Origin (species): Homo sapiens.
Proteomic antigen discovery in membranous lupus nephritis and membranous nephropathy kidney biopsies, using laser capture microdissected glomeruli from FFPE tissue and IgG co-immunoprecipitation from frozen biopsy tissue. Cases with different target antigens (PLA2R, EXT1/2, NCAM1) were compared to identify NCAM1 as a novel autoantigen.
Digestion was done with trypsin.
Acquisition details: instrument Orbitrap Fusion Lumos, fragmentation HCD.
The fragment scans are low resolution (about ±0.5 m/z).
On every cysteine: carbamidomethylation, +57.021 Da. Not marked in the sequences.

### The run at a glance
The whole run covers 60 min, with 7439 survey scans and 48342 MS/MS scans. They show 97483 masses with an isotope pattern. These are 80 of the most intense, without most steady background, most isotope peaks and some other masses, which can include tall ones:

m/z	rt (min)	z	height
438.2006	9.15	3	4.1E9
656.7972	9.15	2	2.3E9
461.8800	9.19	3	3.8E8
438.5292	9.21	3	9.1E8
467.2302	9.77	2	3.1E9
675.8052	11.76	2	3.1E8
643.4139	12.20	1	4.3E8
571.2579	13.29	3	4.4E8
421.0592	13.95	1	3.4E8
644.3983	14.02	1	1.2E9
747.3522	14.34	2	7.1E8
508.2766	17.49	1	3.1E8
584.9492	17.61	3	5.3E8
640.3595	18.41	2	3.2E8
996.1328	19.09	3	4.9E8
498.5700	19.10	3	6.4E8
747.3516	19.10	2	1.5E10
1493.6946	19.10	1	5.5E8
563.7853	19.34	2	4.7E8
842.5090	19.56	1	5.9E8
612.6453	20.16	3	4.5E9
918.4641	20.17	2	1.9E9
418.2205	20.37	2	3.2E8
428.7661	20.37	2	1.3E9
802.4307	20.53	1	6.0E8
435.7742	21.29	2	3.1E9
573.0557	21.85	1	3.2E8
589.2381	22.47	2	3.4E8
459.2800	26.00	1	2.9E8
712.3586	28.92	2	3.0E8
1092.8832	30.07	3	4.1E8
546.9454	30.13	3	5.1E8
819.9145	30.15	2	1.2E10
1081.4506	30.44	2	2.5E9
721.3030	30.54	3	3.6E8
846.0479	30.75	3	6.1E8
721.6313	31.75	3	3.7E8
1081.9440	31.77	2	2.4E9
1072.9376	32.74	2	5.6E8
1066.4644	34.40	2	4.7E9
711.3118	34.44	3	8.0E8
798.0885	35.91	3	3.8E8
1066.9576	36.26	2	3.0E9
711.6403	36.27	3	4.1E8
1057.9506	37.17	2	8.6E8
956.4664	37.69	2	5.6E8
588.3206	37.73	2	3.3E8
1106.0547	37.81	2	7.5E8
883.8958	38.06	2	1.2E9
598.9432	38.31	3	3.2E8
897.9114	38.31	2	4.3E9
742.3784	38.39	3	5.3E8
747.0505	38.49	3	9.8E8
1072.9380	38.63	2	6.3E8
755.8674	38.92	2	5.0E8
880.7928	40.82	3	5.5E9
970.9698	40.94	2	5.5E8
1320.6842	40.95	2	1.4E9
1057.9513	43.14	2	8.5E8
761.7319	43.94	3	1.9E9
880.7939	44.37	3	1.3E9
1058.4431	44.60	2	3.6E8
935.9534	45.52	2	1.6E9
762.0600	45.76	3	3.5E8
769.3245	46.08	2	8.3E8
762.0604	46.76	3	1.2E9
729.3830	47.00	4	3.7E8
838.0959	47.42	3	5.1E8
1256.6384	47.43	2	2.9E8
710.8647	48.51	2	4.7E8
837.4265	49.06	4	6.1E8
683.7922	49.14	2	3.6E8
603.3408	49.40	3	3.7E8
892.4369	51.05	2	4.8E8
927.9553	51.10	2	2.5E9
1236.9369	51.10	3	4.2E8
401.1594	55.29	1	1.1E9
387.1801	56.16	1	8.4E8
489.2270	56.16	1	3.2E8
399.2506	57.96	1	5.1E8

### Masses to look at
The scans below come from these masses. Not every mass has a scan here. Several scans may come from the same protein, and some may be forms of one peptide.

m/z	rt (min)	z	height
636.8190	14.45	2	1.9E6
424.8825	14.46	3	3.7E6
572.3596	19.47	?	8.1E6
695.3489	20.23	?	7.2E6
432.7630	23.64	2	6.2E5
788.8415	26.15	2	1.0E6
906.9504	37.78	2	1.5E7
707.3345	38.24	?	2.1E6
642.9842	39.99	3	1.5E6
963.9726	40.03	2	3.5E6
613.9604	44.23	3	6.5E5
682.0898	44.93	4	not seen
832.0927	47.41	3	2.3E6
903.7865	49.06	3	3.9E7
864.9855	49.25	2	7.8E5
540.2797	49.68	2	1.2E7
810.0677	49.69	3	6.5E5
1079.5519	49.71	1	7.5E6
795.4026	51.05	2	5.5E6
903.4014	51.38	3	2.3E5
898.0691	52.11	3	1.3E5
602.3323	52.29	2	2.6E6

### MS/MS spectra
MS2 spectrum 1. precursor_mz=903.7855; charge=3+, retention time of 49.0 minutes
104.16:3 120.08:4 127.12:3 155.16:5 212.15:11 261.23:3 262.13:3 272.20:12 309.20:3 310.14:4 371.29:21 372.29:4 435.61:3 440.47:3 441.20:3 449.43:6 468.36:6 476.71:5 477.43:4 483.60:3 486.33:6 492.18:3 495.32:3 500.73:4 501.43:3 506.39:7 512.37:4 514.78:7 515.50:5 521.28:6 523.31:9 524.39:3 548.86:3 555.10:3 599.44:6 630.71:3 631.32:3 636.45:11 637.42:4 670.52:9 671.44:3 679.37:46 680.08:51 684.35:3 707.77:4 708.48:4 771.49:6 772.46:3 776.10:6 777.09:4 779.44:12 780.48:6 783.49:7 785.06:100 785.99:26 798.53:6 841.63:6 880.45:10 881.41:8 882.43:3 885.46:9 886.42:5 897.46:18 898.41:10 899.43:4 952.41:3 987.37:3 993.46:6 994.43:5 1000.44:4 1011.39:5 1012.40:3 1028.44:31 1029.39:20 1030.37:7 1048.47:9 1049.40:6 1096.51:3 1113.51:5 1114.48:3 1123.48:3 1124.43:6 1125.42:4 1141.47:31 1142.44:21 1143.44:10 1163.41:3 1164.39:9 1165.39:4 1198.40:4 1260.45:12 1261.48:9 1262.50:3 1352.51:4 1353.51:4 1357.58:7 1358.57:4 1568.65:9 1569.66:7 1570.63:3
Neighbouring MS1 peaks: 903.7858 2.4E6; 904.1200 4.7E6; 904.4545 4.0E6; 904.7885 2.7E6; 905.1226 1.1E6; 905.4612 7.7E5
Best match: GTNHLLFNMLPGGPPDYNTALDVPR (very strong)
Source protein: Exostosin-2 (EXT2, Q93063)
Peak identities:
104.16 → Imm-M
120.08 → Imm-F
272.20 → y2
371.29 → y3
372.29 → y3 iso1
486.33 → y4
523.31 → b5
524.39 → b5 iso1
599.44 → y5
636.45 → b6
637.42 → b6 iso1
670.52 → y6
671.44 → y6 iso1
679.37 → y12²⁺
771.49 → y7
772.46 → y7 iso1
783.49 → b7
785.06 → y15²⁺
841.63 → y16²⁺
880.45 → b8-NH3
885.46 → y8
886.42 → y8 iso1
897.46 → b8
898.41 → b8 iso1
1028.44 → b9
1029.39 → b9 iso1
1048.47 → y9
1049.40 → y9 iso1
1141.47 → b10
1142.44 → b10 iso1
1260.45 → y11
1261.48 → y11 iso1
1357.58 → y12
1358.57 → y12 iso1
1568.65 → y15
1569.66 → y15 iso1

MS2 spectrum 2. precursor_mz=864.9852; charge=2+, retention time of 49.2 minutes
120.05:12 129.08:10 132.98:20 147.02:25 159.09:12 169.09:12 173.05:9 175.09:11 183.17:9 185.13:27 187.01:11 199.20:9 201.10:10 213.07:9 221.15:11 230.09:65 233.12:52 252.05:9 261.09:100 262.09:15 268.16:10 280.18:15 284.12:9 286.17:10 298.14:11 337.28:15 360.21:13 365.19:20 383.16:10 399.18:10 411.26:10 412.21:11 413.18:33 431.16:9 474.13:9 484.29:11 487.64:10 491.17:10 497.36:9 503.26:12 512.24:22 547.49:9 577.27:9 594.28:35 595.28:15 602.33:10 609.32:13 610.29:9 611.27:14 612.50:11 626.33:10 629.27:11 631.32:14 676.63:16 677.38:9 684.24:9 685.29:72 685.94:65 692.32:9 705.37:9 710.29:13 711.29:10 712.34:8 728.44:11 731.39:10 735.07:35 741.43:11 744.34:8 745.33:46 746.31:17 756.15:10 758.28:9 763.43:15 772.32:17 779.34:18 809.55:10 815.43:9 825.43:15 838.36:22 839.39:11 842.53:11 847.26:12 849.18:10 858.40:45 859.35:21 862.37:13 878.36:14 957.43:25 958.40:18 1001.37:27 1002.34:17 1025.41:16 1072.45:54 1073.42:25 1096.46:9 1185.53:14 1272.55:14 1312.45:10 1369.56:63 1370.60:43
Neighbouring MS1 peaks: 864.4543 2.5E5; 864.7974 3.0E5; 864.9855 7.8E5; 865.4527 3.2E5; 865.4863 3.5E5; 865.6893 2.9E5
Best match: LFVPSIDVLNQNTLR (very strong)
Source protein: Exostosin-2 (EXT2, Q93063)
Peak identities:
120.05 → Imm-F
175.09 → y1
233.12 → a2
261.09 → b2
360.21 → b3
503.26 → y4
629.27 → a6
631.32 → y5
685.29 → y12²⁺
735.07 → y13²⁺
745.33 → y6
746.31 → y6 iso1
772.32 → b7
858.40 → y7
859.35 → y7 iso1
957.43 → y8
958.40 → y8 iso1
1072.45 → y9
1073.42 → y9 iso1
1185.53 → y10
1272.55 → y11
1369.56 → y12
1370.60 → y12 iso1

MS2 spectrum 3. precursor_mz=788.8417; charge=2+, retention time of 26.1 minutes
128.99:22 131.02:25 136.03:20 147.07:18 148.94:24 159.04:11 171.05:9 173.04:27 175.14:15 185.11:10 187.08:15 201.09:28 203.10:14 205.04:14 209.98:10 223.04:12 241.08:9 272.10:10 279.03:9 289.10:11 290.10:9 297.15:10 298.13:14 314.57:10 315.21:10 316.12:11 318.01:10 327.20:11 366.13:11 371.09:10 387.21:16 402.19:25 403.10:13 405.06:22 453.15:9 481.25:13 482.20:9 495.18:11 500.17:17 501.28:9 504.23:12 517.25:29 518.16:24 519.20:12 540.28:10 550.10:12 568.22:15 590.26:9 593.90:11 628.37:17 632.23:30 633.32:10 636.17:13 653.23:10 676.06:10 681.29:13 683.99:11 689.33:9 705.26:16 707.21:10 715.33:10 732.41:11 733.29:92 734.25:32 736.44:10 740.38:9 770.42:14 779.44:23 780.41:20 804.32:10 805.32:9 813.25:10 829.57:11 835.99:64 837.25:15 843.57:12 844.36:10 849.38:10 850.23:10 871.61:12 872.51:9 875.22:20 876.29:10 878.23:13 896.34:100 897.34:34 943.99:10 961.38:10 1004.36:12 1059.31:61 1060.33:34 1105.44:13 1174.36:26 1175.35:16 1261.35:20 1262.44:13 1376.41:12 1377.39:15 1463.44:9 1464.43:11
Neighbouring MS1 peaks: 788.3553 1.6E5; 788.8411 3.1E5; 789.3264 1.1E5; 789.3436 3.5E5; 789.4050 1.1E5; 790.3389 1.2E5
Best match: ISDSDYYTDDINR (very strong)
Source protein: Exostosin-2 (EXT2, Q93063)
Peak identities:
136.03 → Imm-Y
173.04 → a2
175.14 → y1
201.09 → b2
272.10 → y2-NH3
289.10 → y2
298.13 → b3-H2O
316.12 → b3
402.19 → y3
403.10 → b4
500.17 → b5-H2O or y4-NH3
517.25 → y4
518.16 → b5
632.23 → y5
633.32 → y5 iso1
681.29 → b6
732.41 → y12²⁺
733.29 → y6
734.25 → y6 iso1
896.34 → y7
897.34 → y7 iso1
1059.31 → y8
1174.36 → y9
1261.35 → y10
1262.44 → y10 iso1
1376.41 → y11
1463.44 → y12
1464.43 → y12 iso1

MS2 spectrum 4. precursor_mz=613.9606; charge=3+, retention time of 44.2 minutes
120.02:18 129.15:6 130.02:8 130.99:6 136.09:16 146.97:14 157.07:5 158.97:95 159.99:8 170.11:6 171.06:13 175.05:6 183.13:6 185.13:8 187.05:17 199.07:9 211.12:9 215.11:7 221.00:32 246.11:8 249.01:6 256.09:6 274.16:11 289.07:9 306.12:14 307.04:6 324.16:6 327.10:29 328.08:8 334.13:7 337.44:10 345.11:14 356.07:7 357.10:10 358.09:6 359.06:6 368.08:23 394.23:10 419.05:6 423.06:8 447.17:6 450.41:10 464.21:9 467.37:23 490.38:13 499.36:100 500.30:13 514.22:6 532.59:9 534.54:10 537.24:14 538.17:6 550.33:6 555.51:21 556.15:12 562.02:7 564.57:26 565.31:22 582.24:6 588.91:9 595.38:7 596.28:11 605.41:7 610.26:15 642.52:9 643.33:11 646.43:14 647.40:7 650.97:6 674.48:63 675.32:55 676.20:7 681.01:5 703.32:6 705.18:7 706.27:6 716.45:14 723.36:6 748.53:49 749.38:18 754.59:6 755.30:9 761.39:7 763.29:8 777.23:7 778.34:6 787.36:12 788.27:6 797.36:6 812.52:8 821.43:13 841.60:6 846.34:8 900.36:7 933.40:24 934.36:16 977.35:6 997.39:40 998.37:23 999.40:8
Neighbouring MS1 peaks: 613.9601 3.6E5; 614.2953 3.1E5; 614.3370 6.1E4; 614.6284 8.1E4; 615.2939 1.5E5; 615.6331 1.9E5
Best match: ASWFGYMPLIHSQM[+15.9949]R (very strong)
Source protein: Exostosin-1 (EXT1, Q16394)
Peak identities:
120.02 → Imm-F
136.09 → Imm-Y
157.07 → y1-H2O
175.05 → y1
327.10 → b3-H2O
345.11 → b3
394.23 → y6²⁺
499.36 → y8²⁺ or y12³⁺
537.24 → y4
538.17 → y4 iso1
643.33 → b11-H2O²⁺
646.43 → y10²⁺
674.48 → y5
748.53 → y12²⁺
787.36 → y6
788.27 → y6 iso1
841.60 → y13²⁺
900.36 → y7
997.39 → y8
998.37 → y8 iso1

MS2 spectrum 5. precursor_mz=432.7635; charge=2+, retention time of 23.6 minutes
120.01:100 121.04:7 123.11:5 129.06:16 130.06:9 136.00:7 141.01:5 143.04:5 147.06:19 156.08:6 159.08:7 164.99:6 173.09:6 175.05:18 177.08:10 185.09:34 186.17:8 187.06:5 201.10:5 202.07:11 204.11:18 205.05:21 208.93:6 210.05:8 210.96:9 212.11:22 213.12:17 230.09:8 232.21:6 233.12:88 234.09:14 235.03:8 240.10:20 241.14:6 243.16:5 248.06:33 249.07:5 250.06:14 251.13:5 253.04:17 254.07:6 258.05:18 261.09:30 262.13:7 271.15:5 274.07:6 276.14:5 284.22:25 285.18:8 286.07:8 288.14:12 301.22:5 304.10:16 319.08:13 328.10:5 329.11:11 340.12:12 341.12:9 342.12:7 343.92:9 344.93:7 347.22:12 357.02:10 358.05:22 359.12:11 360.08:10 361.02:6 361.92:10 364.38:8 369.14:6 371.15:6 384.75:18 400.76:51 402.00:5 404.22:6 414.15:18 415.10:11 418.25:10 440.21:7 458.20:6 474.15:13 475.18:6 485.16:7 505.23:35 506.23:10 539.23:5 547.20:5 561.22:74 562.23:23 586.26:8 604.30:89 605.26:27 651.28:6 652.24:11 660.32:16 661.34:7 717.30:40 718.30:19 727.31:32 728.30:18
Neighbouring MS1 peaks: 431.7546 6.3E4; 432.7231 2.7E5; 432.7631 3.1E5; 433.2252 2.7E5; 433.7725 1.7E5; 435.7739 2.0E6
Best match: FLVSAVTK (very strong)
Source protein: Exostosin-1 (EXT1, Q16394)
Peak identities:
129.06 → y1-H2O
147.06 → y1
230.09 → y2-H2O
233.12 → a2
243.16 → b2-H2O
248.06 → y2
261.09 → b2
329.11 → y3-H2O
347.22 → y3
418.25 → y4
505.23 → y5
506.23 → y5 iso1
586.26 → y6-H2O
604.30 → y6
605.26 → y6 iso1
717.30 → y7

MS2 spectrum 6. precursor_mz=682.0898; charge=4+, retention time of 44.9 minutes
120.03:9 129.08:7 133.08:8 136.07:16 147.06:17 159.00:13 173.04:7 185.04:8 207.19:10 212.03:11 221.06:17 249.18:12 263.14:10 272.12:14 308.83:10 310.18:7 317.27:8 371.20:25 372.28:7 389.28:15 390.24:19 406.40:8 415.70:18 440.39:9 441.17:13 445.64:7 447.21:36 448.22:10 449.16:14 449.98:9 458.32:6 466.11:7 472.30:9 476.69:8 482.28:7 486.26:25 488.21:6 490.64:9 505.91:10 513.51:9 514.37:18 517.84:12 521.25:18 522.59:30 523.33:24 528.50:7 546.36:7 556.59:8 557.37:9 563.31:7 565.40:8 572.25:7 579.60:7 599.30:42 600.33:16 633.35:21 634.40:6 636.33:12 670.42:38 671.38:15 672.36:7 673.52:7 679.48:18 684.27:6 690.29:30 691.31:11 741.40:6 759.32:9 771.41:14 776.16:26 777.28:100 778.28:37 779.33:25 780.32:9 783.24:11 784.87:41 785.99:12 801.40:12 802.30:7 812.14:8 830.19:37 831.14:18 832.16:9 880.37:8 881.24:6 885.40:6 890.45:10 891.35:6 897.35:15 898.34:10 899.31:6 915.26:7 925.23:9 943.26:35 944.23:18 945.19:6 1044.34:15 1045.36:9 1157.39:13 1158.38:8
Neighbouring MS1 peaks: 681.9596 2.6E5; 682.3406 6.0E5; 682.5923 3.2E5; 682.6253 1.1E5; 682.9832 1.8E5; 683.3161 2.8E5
Against scan 1, this peptide measures about 16.00 Da heavier. The peaks in common include that scan's y3, y4, y5, y6, y7, y8, y12²⁺ and y15²⁺.
Best match: GTNHLLFNM[+15.9949]LPGGPPDYNTALDVPR (very strong)
Source protein: Exostosin-2 (EXT2, Q93063)
Peak identities:
120.03 → Imm-F
136.07 → Imm-Y
159.00 → b2
272.12 → y2
371.20 → y3
372.28 → y3 iso1
486.26 → y4
523.33 → b5
599.30 → y5
600.33 → y5 iso1
636.33 → b6
670.42 → y6
671.38 → y6 iso1
679.48 → y12²⁺
771.41 → y7
784.87 → y15²⁺
885.40 → y8
897.35 → b8
898.34 → b8 iso1

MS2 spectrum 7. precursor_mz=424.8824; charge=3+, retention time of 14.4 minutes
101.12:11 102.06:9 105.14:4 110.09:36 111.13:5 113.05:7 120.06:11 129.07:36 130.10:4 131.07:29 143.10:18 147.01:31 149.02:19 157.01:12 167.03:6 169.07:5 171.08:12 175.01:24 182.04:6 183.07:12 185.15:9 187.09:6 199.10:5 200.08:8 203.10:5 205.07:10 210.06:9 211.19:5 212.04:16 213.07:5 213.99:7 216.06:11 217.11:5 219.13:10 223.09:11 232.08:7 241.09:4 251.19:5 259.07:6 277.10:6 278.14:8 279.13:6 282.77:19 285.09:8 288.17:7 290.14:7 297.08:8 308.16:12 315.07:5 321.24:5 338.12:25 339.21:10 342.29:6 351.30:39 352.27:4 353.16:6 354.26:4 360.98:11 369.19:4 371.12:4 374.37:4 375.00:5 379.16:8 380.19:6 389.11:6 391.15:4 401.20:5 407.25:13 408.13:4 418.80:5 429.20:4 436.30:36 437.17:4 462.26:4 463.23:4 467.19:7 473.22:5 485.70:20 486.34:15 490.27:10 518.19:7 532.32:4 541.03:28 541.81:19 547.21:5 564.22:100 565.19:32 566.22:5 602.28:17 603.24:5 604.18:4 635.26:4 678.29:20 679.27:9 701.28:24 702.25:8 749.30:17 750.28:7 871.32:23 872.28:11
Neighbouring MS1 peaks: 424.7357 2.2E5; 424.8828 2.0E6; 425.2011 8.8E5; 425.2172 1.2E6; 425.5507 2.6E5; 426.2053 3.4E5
Best match: SSQVGLHPEYR (very strong)
Source protein: Exostosin-2 (EXT2, Q93063)
Peak identities:
110.09 → Imm-H
147.01 → a2
157.01 → b2-H2O or y1-H2O
175.01 → b2 or y1
282.77 → y4²⁺
338.12 → y2
351.30 → y5²⁺
436.30 → y7²⁺
467.19 → y3
485.70 → y8²⁺
547.21 → y4-NH3
564.22 → y4
565.19 → y4 iso1
701.28 → y5
702.25 → y5 iso1
871.32 → y7
872.28 → y7 iso1

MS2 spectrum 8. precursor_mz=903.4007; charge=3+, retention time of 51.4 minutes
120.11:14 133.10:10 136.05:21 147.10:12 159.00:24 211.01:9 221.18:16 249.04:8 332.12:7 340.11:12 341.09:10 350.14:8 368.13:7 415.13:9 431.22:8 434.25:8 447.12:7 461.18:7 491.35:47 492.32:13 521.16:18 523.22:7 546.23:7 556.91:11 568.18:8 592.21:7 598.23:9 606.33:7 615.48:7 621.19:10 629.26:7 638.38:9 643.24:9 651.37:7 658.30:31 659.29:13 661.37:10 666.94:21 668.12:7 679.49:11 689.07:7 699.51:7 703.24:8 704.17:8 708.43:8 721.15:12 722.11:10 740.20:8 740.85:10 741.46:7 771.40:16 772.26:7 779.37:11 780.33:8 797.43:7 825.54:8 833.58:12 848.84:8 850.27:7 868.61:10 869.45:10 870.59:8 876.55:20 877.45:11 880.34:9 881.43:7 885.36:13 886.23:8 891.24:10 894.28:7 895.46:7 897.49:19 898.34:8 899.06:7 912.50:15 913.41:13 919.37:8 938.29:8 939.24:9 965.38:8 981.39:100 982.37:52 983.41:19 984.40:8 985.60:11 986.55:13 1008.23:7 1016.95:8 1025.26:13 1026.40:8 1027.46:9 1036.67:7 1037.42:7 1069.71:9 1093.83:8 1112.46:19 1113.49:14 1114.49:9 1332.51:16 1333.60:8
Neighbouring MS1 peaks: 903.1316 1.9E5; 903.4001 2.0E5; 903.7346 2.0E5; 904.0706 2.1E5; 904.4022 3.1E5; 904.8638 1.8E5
Best match: QSCM[+15.9949]NTFASWFGYMPLIHSQMR (very strong)
Source protein: Exostosin-1 (EXT1, Q16394)
Peak identities:
120.11 → Imm-F
136.05 → Imm-Y
159.00 → Imm-W
434.25 → y3
491.35 → y8²⁺
521.16 → y4
523.22 → b4
556.91 → y9²⁺
638.38 → y10²⁺
658.30 → y5
659.29 → y5 iso1
666.94 → y11²⁺
721.15 → b6-NH3
740.20 → y12²⁺
771.40 → y6
772.26 → y6 iso1
833.58 → y13²⁺
885.36 → b7
886.23 → b7 iso1
897.49 → precursor-H2O³⁺
912.50 → y15²⁺
938.29 → b8-H2O
939.24 → b8-NH3
981.39 → y8
982.37 → y8 iso1
1016.95 → b17-H2O²⁺
1025.26 → b9-H2O
1026.40 → b9-H2O iso1
1036.67 → y17²⁺
1093.83 → y18²⁺
1112.46 → y9
1113.49 → y9 iso1
1332.51 → y11
1333.60 → y11 iso1

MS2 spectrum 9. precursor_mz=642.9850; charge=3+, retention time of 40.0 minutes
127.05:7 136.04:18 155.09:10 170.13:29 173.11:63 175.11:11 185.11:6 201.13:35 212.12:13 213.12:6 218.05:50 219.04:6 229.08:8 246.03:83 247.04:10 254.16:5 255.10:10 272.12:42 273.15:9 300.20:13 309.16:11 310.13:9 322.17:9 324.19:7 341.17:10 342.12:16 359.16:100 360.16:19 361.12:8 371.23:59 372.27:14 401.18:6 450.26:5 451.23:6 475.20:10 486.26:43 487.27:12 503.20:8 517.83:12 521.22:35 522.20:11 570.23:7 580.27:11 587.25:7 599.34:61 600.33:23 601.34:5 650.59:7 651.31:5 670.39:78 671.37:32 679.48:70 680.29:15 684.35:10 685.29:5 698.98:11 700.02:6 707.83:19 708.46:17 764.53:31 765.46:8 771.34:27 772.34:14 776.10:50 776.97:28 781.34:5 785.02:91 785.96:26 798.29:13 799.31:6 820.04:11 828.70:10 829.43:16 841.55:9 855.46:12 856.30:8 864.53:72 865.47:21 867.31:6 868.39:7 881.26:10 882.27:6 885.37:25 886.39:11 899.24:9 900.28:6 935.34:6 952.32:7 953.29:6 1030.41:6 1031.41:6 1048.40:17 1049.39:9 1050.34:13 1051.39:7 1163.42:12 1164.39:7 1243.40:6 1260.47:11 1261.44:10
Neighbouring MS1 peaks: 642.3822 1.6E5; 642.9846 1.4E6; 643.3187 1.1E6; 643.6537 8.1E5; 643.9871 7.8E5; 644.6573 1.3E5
Compared with scan 1, the neutral mass is about 782.40 Da lighter. Shared peaks include that scan's y6, y7, y8, y9, y11, y12²⁺, y15²⁺ and y16²⁺. Moved by the same mass: that scan's b9 to 246.03 (b2 here), b10 to 359.16 (b3 here).
Best match: NMLPGGPPDYNTALDVPR (very strong)
Source protein: Exostosin-2 (EXT2, Q93063)
Peak identities:
136.04 → Imm-Y
175.11 → y1
218.05 → a2
229.08 → b2-NH3
246.03 → b2
254.16 → y2-H2O
255.10 → y2-NH3
272.12 → y2
300.20 → y5²⁺
341.17 → b3-H2O
342.12 → b3-NH3
359.16 → b3
360.16 → b3 iso1
371.23 → y3
372.27 → y3 iso1
486.26 → y4
487.27 → y4 iso1
570.23 → b6
599.34 → y5
600.33 → y5 iso1
670.39 → y6
671.37 → y6 iso1
679.48 → y12²⁺
698.98 → y13-H2O²⁺
707.83 → y13²⁺
771.34 → y7
772.34 → y7 iso1
785.02 → y15²⁺
828.70 → b16²⁺
841.55 → y16²⁺
885.37 → y8
886.39 → y8 iso1
1048.40 → y9
1049.39 → y9 iso1
1163.42 → y10
1164.39 → y10 iso1
1260.47 → y11
1261.44 → y11 iso1

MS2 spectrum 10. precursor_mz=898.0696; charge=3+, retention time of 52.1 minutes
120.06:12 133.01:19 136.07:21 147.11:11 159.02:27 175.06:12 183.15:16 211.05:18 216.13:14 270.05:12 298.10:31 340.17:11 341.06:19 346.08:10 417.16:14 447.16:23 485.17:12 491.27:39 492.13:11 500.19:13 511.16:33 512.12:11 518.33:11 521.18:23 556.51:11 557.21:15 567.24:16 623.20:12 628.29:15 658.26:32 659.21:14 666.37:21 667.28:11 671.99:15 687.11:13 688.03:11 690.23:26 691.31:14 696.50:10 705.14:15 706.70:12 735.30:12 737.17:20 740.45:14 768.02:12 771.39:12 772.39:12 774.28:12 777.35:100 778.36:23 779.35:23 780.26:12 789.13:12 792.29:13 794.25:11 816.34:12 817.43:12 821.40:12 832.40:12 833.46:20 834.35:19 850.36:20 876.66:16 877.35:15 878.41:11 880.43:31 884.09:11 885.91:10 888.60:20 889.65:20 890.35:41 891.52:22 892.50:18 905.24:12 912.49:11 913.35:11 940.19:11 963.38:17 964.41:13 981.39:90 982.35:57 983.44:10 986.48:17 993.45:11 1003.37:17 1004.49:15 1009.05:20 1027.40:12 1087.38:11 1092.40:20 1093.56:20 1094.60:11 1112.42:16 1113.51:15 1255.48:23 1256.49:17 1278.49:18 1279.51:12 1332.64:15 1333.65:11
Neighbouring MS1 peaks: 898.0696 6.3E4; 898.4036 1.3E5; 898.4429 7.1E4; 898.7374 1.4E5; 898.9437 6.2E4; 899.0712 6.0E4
Relative to scan 8, this peptide measures about 15.99 Da lighter. The peaks in common include that scan's y6, y8, y8²⁺, y9, y11, y12²⁺, y13²⁺ and y15²⁺.
Best match: QSCMNTFASWFGYMPLIHSQMR (very strong)
Source protein: Exostosin-1 (EXT1, Q16394)
Peak identities:
120.06 → Imm-F
136.07 → Imm-Y
159.02 → Imm-W
175.06 → y1
216.13 → b2
417.16 → y3-NH3
491.27 → y8²⁺
521.18 → y4
658.26 → y5
659.21 → y5 iso1
705.14 → b6-NH3
740.45 → y12²⁺
771.39 → y6
833.46 → y13²⁺
912.49 → y15²⁺
940.19 → b8
981.39 → y8
982.35 → y8 iso1
1027.40 → b9
1112.42 → y9
1332.64 → y11
1333.65 → y11 iso1

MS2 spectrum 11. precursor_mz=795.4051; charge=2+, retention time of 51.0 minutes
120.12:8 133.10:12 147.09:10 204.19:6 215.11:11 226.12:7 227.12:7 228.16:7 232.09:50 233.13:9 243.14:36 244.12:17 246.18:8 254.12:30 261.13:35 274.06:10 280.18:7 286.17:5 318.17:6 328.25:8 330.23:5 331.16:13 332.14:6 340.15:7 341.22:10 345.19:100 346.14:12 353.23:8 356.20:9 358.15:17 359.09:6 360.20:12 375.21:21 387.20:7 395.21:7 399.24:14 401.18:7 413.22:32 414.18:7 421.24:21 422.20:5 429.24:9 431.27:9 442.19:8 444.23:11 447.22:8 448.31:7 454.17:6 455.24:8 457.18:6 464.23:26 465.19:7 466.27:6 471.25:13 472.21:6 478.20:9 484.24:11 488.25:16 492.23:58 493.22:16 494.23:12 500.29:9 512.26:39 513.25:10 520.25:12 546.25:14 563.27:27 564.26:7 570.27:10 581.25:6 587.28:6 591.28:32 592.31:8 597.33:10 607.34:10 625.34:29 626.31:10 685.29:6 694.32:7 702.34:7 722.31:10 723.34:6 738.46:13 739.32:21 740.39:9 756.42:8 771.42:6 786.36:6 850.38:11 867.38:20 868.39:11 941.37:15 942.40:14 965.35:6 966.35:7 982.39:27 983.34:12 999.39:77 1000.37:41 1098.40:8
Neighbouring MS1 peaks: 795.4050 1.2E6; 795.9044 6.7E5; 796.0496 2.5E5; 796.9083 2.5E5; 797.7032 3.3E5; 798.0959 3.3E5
Best match: ACLFVPSIDVLNQN (very strong)
Source protein: Exostosin-2 (EXT2, Q93063)
Peak identities:
120.12 → Imm-F
133.10 → y1
204.19 → a2
232.09 → b2
243.14 → y2-H2O
261.13 → y2
345.19 → b3
358.15 → y3-NH3
359.09 → y3-NH3 iso1
375.21 → y3
464.23 → a4
471.25 → y4-NH3
488.25 → y4
492.23 → b4
493.22 → b4 iso1
563.27 → a5
570.27 → y5-NH3
587.28 → y5
591.28 → b5
592.31 → b5 iso1
685.29 → y6-NH3
702.34 → y6
786.36 → precursor-H2O²⁺
999.39 → y9
1000.37 → y9 iso1

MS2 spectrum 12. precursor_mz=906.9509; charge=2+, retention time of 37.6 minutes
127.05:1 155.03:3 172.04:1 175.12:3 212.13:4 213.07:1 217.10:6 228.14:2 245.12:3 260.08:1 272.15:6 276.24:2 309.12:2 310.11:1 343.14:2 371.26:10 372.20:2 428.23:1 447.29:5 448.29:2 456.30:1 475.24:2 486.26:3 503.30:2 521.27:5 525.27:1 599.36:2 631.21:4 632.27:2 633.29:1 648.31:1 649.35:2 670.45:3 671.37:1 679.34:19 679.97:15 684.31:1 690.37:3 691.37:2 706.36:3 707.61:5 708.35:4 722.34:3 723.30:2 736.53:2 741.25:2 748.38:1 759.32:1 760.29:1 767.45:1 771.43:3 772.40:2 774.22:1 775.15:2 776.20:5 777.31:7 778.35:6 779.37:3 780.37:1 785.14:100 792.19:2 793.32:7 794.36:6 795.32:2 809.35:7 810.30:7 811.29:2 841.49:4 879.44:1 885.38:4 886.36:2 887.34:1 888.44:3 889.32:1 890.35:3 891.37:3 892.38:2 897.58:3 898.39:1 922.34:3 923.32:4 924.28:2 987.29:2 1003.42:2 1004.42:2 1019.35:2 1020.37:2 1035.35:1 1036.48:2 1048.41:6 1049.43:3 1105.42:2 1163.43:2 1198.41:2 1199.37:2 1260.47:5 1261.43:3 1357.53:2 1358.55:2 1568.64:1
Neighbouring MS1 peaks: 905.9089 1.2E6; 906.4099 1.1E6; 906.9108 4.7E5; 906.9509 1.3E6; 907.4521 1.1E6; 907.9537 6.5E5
Against scan 9, the neutral mass is about 114.05 Da lighter. The peaks in common include scan 9's y6, y7, y8, y9, y11, y12²⁺, y15²⁺ and y16²⁺. Shifted by that mass: that scan's b3 to 245.12 (b2 here).
Best match: MLPGGPPDYNTALDVPR (very strong)
Source protein: Exostosin-2 (EXT2, Q93063)
Peak identities:
175.12 → y1
217.10 → a2
245.12 → b2
272.15 → y2
371.26 → y3
372.20 → y3 iso1
486.26 → y4
599.36 → y5
670.45 → y6
671.37 → y6 iso1
679.34 → y12²⁺
771.43 → y7
772.40 → y7 iso1
785.14 → y15²⁺
841.49 → y16²⁺
885.38 → y8
886.36 → y8 iso1
1048.41 → y9
1049.43 → y9 iso1
1260.47 → y11
1261.43 → y11 iso1
1357.53 → y12
1358.55 → y12 iso1

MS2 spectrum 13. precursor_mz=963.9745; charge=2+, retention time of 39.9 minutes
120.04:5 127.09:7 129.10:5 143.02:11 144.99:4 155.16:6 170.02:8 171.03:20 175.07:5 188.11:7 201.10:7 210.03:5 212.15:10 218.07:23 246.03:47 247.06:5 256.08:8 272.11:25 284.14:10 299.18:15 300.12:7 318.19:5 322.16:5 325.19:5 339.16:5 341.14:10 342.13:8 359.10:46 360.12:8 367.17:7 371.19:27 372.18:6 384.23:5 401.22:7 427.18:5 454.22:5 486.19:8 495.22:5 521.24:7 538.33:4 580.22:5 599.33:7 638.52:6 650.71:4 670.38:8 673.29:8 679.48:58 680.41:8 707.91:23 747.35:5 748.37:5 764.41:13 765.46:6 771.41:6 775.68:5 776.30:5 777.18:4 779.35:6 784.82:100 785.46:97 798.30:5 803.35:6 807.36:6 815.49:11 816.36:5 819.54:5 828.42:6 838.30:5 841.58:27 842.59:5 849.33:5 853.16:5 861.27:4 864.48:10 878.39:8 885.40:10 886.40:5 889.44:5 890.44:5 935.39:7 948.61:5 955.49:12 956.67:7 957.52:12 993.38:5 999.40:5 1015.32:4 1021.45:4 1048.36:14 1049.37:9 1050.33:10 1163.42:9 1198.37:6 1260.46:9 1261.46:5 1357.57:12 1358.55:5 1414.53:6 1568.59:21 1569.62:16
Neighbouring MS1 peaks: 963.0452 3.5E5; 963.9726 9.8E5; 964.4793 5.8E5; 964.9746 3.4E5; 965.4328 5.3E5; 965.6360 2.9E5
The same neutral mass as scan 9, at another charge and at about the same time. Shared peaks include that scan's y8, y9, y10, y11, y12²⁺, y13²⁺, y15²⁺ and y16²⁺.
Best match: NMLPGGPPDYNTALDVPR (very strong)
Source protein: Exostosin-2 (EXT2, Q93063)
Peak identities:
175.07 → y1
218.07 → a2
246.03 → b2
272.11 → y2
341.14 → b3-H2O
359.10 → b3
360.12 → b3 iso1
371.19 → y3
372.18 → y3 iso1
486.19 → y4
495.22 → b5-H2O
599.33 → y5
670.38 → y6
679.48 → y12²⁺
707.91 → y13²⁺
747.35 → b8-NH3
764.41 → b8
765.46 → b8 iso1
771.41 → y7
784.82 → y15²⁺
841.58 → y16²⁺
861.27 → b9-H2O
885.40 → y8
886.40 → y8 iso1
1048.36 → y9
1049.37 → y9 iso1
1163.42 → y10
1260.46 → y11
1261.46 → y11 iso1
1357.57 → y12
1358.55 → y12 iso1
1568.59 → y15
1569.62 → y15 iso1

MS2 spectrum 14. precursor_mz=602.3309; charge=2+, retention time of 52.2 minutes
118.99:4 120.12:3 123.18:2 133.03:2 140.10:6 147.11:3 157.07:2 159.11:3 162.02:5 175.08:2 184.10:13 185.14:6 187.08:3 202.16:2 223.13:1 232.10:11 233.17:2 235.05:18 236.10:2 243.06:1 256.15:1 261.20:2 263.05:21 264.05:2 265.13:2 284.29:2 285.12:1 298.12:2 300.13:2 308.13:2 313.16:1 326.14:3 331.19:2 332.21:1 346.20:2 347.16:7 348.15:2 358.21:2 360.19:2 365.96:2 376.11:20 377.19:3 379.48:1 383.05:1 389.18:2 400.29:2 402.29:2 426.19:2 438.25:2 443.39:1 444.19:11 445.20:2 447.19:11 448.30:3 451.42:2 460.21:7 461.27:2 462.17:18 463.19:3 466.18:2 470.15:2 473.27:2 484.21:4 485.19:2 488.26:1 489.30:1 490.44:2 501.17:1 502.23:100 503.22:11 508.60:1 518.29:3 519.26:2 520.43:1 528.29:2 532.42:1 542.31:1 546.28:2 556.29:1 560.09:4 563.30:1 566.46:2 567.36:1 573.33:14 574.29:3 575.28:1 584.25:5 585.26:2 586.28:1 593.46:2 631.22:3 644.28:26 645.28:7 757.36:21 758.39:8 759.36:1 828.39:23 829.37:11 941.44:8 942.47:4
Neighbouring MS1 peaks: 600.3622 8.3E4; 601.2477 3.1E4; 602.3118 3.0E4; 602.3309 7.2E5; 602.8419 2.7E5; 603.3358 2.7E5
Best match: MVLTGAAIYHK (strong)
Source protein: Exostosin-1 (EXT1, Q16394)
Peak identities:
147.11 → y1
326.14 → b3-H2O
445.20 → b4
447.19 → y3
448.30 → y3 iso1
484.21 → b5-H2O
485.19 → b5-H2O iso1
502.23 → b5
503.22 → b5 iso1
573.33 → b6
574.29 → b6 iso1
631.22 → y5
644.28 → b7
645.28 → b7 iso1
757.36 → b8
758.39 → b8 iso1

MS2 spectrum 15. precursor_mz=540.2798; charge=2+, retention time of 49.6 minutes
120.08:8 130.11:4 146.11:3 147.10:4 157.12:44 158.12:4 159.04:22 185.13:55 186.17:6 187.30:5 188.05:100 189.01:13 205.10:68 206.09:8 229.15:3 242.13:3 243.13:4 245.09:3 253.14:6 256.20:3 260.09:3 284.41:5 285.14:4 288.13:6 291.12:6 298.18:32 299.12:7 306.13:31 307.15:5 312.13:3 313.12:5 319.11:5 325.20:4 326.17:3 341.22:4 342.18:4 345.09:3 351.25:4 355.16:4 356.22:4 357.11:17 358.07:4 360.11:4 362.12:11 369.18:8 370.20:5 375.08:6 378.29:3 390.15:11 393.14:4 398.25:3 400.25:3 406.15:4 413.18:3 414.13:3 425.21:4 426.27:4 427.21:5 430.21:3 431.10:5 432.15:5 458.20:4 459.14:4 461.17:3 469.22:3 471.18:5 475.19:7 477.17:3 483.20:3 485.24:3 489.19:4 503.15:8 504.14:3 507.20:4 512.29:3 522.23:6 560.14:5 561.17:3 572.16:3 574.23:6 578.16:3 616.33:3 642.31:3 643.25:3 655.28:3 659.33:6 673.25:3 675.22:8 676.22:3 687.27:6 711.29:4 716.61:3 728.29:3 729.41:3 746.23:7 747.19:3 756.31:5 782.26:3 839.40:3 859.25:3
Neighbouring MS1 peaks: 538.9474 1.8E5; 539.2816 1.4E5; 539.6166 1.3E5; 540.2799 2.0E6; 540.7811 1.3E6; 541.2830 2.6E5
Best match: ALLAGGGFSTW (very strong)
Source protein: Exostosin-2 (EXT2, Q93063)
Peak identities:
120.08 → Imm-F
157.12 → a2
159.04 → Imm-W
185.13 → b2
188.05 → y1-NH3 or y3-H2O²⁺
205.10 → y1
288.13 → y2-H2O
298.18 → b3
306.13 → y2
341.22 → a4
351.25 → b4-H2O
369.18 → b4
393.14 → y3
426.27 → b5
483.20 → b6
687.27 → b8
711.29 → y7

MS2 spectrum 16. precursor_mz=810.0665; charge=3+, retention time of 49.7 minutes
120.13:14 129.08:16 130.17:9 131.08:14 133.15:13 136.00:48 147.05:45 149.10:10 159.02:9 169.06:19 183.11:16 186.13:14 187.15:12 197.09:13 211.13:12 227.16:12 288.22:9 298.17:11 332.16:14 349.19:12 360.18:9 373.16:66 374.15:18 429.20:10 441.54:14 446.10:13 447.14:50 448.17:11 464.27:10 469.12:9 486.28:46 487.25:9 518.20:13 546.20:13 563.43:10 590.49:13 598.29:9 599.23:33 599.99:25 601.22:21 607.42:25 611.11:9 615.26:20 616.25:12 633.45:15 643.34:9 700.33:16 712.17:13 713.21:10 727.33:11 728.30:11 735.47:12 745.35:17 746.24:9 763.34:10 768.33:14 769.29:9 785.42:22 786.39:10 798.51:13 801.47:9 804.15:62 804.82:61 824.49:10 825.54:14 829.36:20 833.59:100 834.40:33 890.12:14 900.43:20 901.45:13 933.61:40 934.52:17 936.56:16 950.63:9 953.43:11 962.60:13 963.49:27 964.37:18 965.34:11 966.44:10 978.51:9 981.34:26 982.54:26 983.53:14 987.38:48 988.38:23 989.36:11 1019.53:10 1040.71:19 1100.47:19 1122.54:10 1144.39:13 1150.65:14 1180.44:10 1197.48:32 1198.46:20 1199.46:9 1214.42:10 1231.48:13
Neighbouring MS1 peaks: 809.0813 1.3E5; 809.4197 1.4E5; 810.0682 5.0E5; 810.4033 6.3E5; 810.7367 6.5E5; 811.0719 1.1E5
Best match: unidentified

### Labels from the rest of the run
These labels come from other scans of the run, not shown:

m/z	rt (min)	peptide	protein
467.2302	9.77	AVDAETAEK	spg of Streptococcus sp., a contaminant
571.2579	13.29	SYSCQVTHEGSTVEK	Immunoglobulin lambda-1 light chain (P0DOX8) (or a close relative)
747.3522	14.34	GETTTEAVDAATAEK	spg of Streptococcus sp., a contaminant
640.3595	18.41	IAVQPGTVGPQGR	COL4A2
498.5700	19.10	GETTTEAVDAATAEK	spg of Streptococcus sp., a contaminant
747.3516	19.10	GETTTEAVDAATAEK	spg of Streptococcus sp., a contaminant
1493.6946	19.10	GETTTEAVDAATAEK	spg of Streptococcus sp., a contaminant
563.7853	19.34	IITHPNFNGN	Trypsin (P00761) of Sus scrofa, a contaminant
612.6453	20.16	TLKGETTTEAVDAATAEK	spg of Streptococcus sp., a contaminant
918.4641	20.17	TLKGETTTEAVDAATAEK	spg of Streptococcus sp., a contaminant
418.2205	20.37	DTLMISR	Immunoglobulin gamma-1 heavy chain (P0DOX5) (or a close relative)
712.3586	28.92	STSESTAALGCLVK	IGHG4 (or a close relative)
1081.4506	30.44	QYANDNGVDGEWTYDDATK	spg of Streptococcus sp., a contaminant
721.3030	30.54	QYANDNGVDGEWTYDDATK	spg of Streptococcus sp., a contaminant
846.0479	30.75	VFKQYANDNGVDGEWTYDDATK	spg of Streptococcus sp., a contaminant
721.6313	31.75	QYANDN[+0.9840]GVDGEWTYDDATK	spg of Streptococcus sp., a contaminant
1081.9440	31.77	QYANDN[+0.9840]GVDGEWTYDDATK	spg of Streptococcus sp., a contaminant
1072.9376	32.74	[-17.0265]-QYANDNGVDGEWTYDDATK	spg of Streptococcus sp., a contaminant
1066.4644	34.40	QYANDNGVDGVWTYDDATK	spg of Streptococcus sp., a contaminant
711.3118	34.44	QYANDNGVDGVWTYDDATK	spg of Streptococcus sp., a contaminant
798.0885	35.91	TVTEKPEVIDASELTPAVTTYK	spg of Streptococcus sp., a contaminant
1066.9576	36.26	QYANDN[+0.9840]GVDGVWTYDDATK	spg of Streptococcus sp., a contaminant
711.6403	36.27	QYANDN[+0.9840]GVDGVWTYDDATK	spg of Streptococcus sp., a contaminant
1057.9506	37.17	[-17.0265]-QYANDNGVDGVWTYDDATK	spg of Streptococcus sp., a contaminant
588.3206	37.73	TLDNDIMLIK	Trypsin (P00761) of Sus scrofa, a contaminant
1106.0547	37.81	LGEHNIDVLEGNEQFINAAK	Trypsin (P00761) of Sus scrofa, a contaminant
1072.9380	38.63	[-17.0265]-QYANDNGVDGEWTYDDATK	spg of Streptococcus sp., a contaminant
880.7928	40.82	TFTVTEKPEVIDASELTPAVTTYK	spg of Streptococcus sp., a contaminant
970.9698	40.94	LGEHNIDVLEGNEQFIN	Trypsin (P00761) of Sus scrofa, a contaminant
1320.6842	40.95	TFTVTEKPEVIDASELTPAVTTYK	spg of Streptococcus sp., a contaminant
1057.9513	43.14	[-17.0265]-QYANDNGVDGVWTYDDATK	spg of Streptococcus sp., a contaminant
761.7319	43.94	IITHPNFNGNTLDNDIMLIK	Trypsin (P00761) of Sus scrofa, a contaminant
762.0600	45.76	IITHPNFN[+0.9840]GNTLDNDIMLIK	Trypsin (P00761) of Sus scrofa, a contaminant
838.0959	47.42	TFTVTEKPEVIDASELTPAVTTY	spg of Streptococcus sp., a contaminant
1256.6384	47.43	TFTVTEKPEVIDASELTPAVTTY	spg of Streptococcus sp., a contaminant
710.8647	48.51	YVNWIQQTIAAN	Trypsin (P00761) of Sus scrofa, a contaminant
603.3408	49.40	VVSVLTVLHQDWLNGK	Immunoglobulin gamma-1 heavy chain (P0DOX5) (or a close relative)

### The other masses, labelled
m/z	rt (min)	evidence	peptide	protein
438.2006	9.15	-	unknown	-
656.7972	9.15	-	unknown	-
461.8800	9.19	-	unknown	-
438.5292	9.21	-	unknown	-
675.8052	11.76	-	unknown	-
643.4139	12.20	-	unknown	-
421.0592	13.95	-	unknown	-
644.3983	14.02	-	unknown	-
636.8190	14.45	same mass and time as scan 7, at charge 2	SSQVGLHPEYR	EXT2
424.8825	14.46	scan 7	SSQVGLHPEYR	EXT2
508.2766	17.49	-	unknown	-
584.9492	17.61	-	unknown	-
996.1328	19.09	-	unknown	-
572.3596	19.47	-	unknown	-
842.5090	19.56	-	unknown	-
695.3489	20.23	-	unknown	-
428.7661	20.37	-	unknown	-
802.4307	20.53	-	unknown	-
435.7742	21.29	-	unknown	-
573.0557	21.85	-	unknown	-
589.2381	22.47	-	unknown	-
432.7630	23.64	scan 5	FLVSAVTK	EXT1
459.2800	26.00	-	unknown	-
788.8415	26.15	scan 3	ISDSDYYTDDINR	EXT2
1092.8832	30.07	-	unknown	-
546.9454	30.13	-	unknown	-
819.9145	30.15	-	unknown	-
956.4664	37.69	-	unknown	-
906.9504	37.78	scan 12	MLPGGPPDYNTALDVPR	EXT2
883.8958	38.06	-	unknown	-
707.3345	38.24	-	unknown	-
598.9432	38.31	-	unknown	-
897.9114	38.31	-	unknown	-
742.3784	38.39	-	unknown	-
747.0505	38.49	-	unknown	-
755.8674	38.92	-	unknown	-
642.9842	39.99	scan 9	NMLPGGPPDYNTALDVPR	EXT2
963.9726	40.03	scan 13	NMLPGGPPDYNTALDVPR	EXT2
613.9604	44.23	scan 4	ASWFGYMPLIHSQM[+15.9949]R	EXT1
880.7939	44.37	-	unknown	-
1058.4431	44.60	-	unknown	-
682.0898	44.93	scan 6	GTNHLLFNM[+15.9949]LPGGPPDYNTALDVPR	EXT2
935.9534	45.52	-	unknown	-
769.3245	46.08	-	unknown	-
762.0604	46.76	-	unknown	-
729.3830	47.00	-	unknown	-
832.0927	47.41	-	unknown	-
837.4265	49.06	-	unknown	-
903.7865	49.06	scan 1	GTNHLLFNMLPGGPPDYNTALDVPR	EXT2
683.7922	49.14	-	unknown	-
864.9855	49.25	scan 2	LFVPSIDVLNQNTLR	EXT2
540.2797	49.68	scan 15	ALLAGGGFSTW	EXT2
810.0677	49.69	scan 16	unknown	-
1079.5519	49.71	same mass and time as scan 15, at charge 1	ALLAGGGFSTW	EXT2
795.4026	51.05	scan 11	ACLFVPSIDVLNQN	EXT2
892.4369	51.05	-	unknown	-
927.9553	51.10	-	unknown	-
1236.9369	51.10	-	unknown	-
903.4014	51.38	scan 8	QSCM[+15.9949]NTFASWFGYMPLIHSQMR	EXT1
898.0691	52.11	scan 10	QSCMNTFASWFGYMPLIHSQMR	EXT1
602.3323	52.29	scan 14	MVLTGAAIYHK	EXT1
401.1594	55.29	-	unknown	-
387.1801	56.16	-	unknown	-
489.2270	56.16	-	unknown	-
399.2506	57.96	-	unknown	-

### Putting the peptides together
- Scans 1, 2, 3, 6, 7, 9, 11, 12, 13 and 15: 8 peptides of Exostosin-2 (EXT2, Q93063). These scans cover residues 137-166, 183-207, 210-220 and 256-266 of its 718 residues.
- Scans 4, 5, 8, 10 and 14: 4 peptides of Exostosin-1 (EXT1, Q16394). These scans cover residues 618-628, 659-666 and 702-723 of its 746 residues.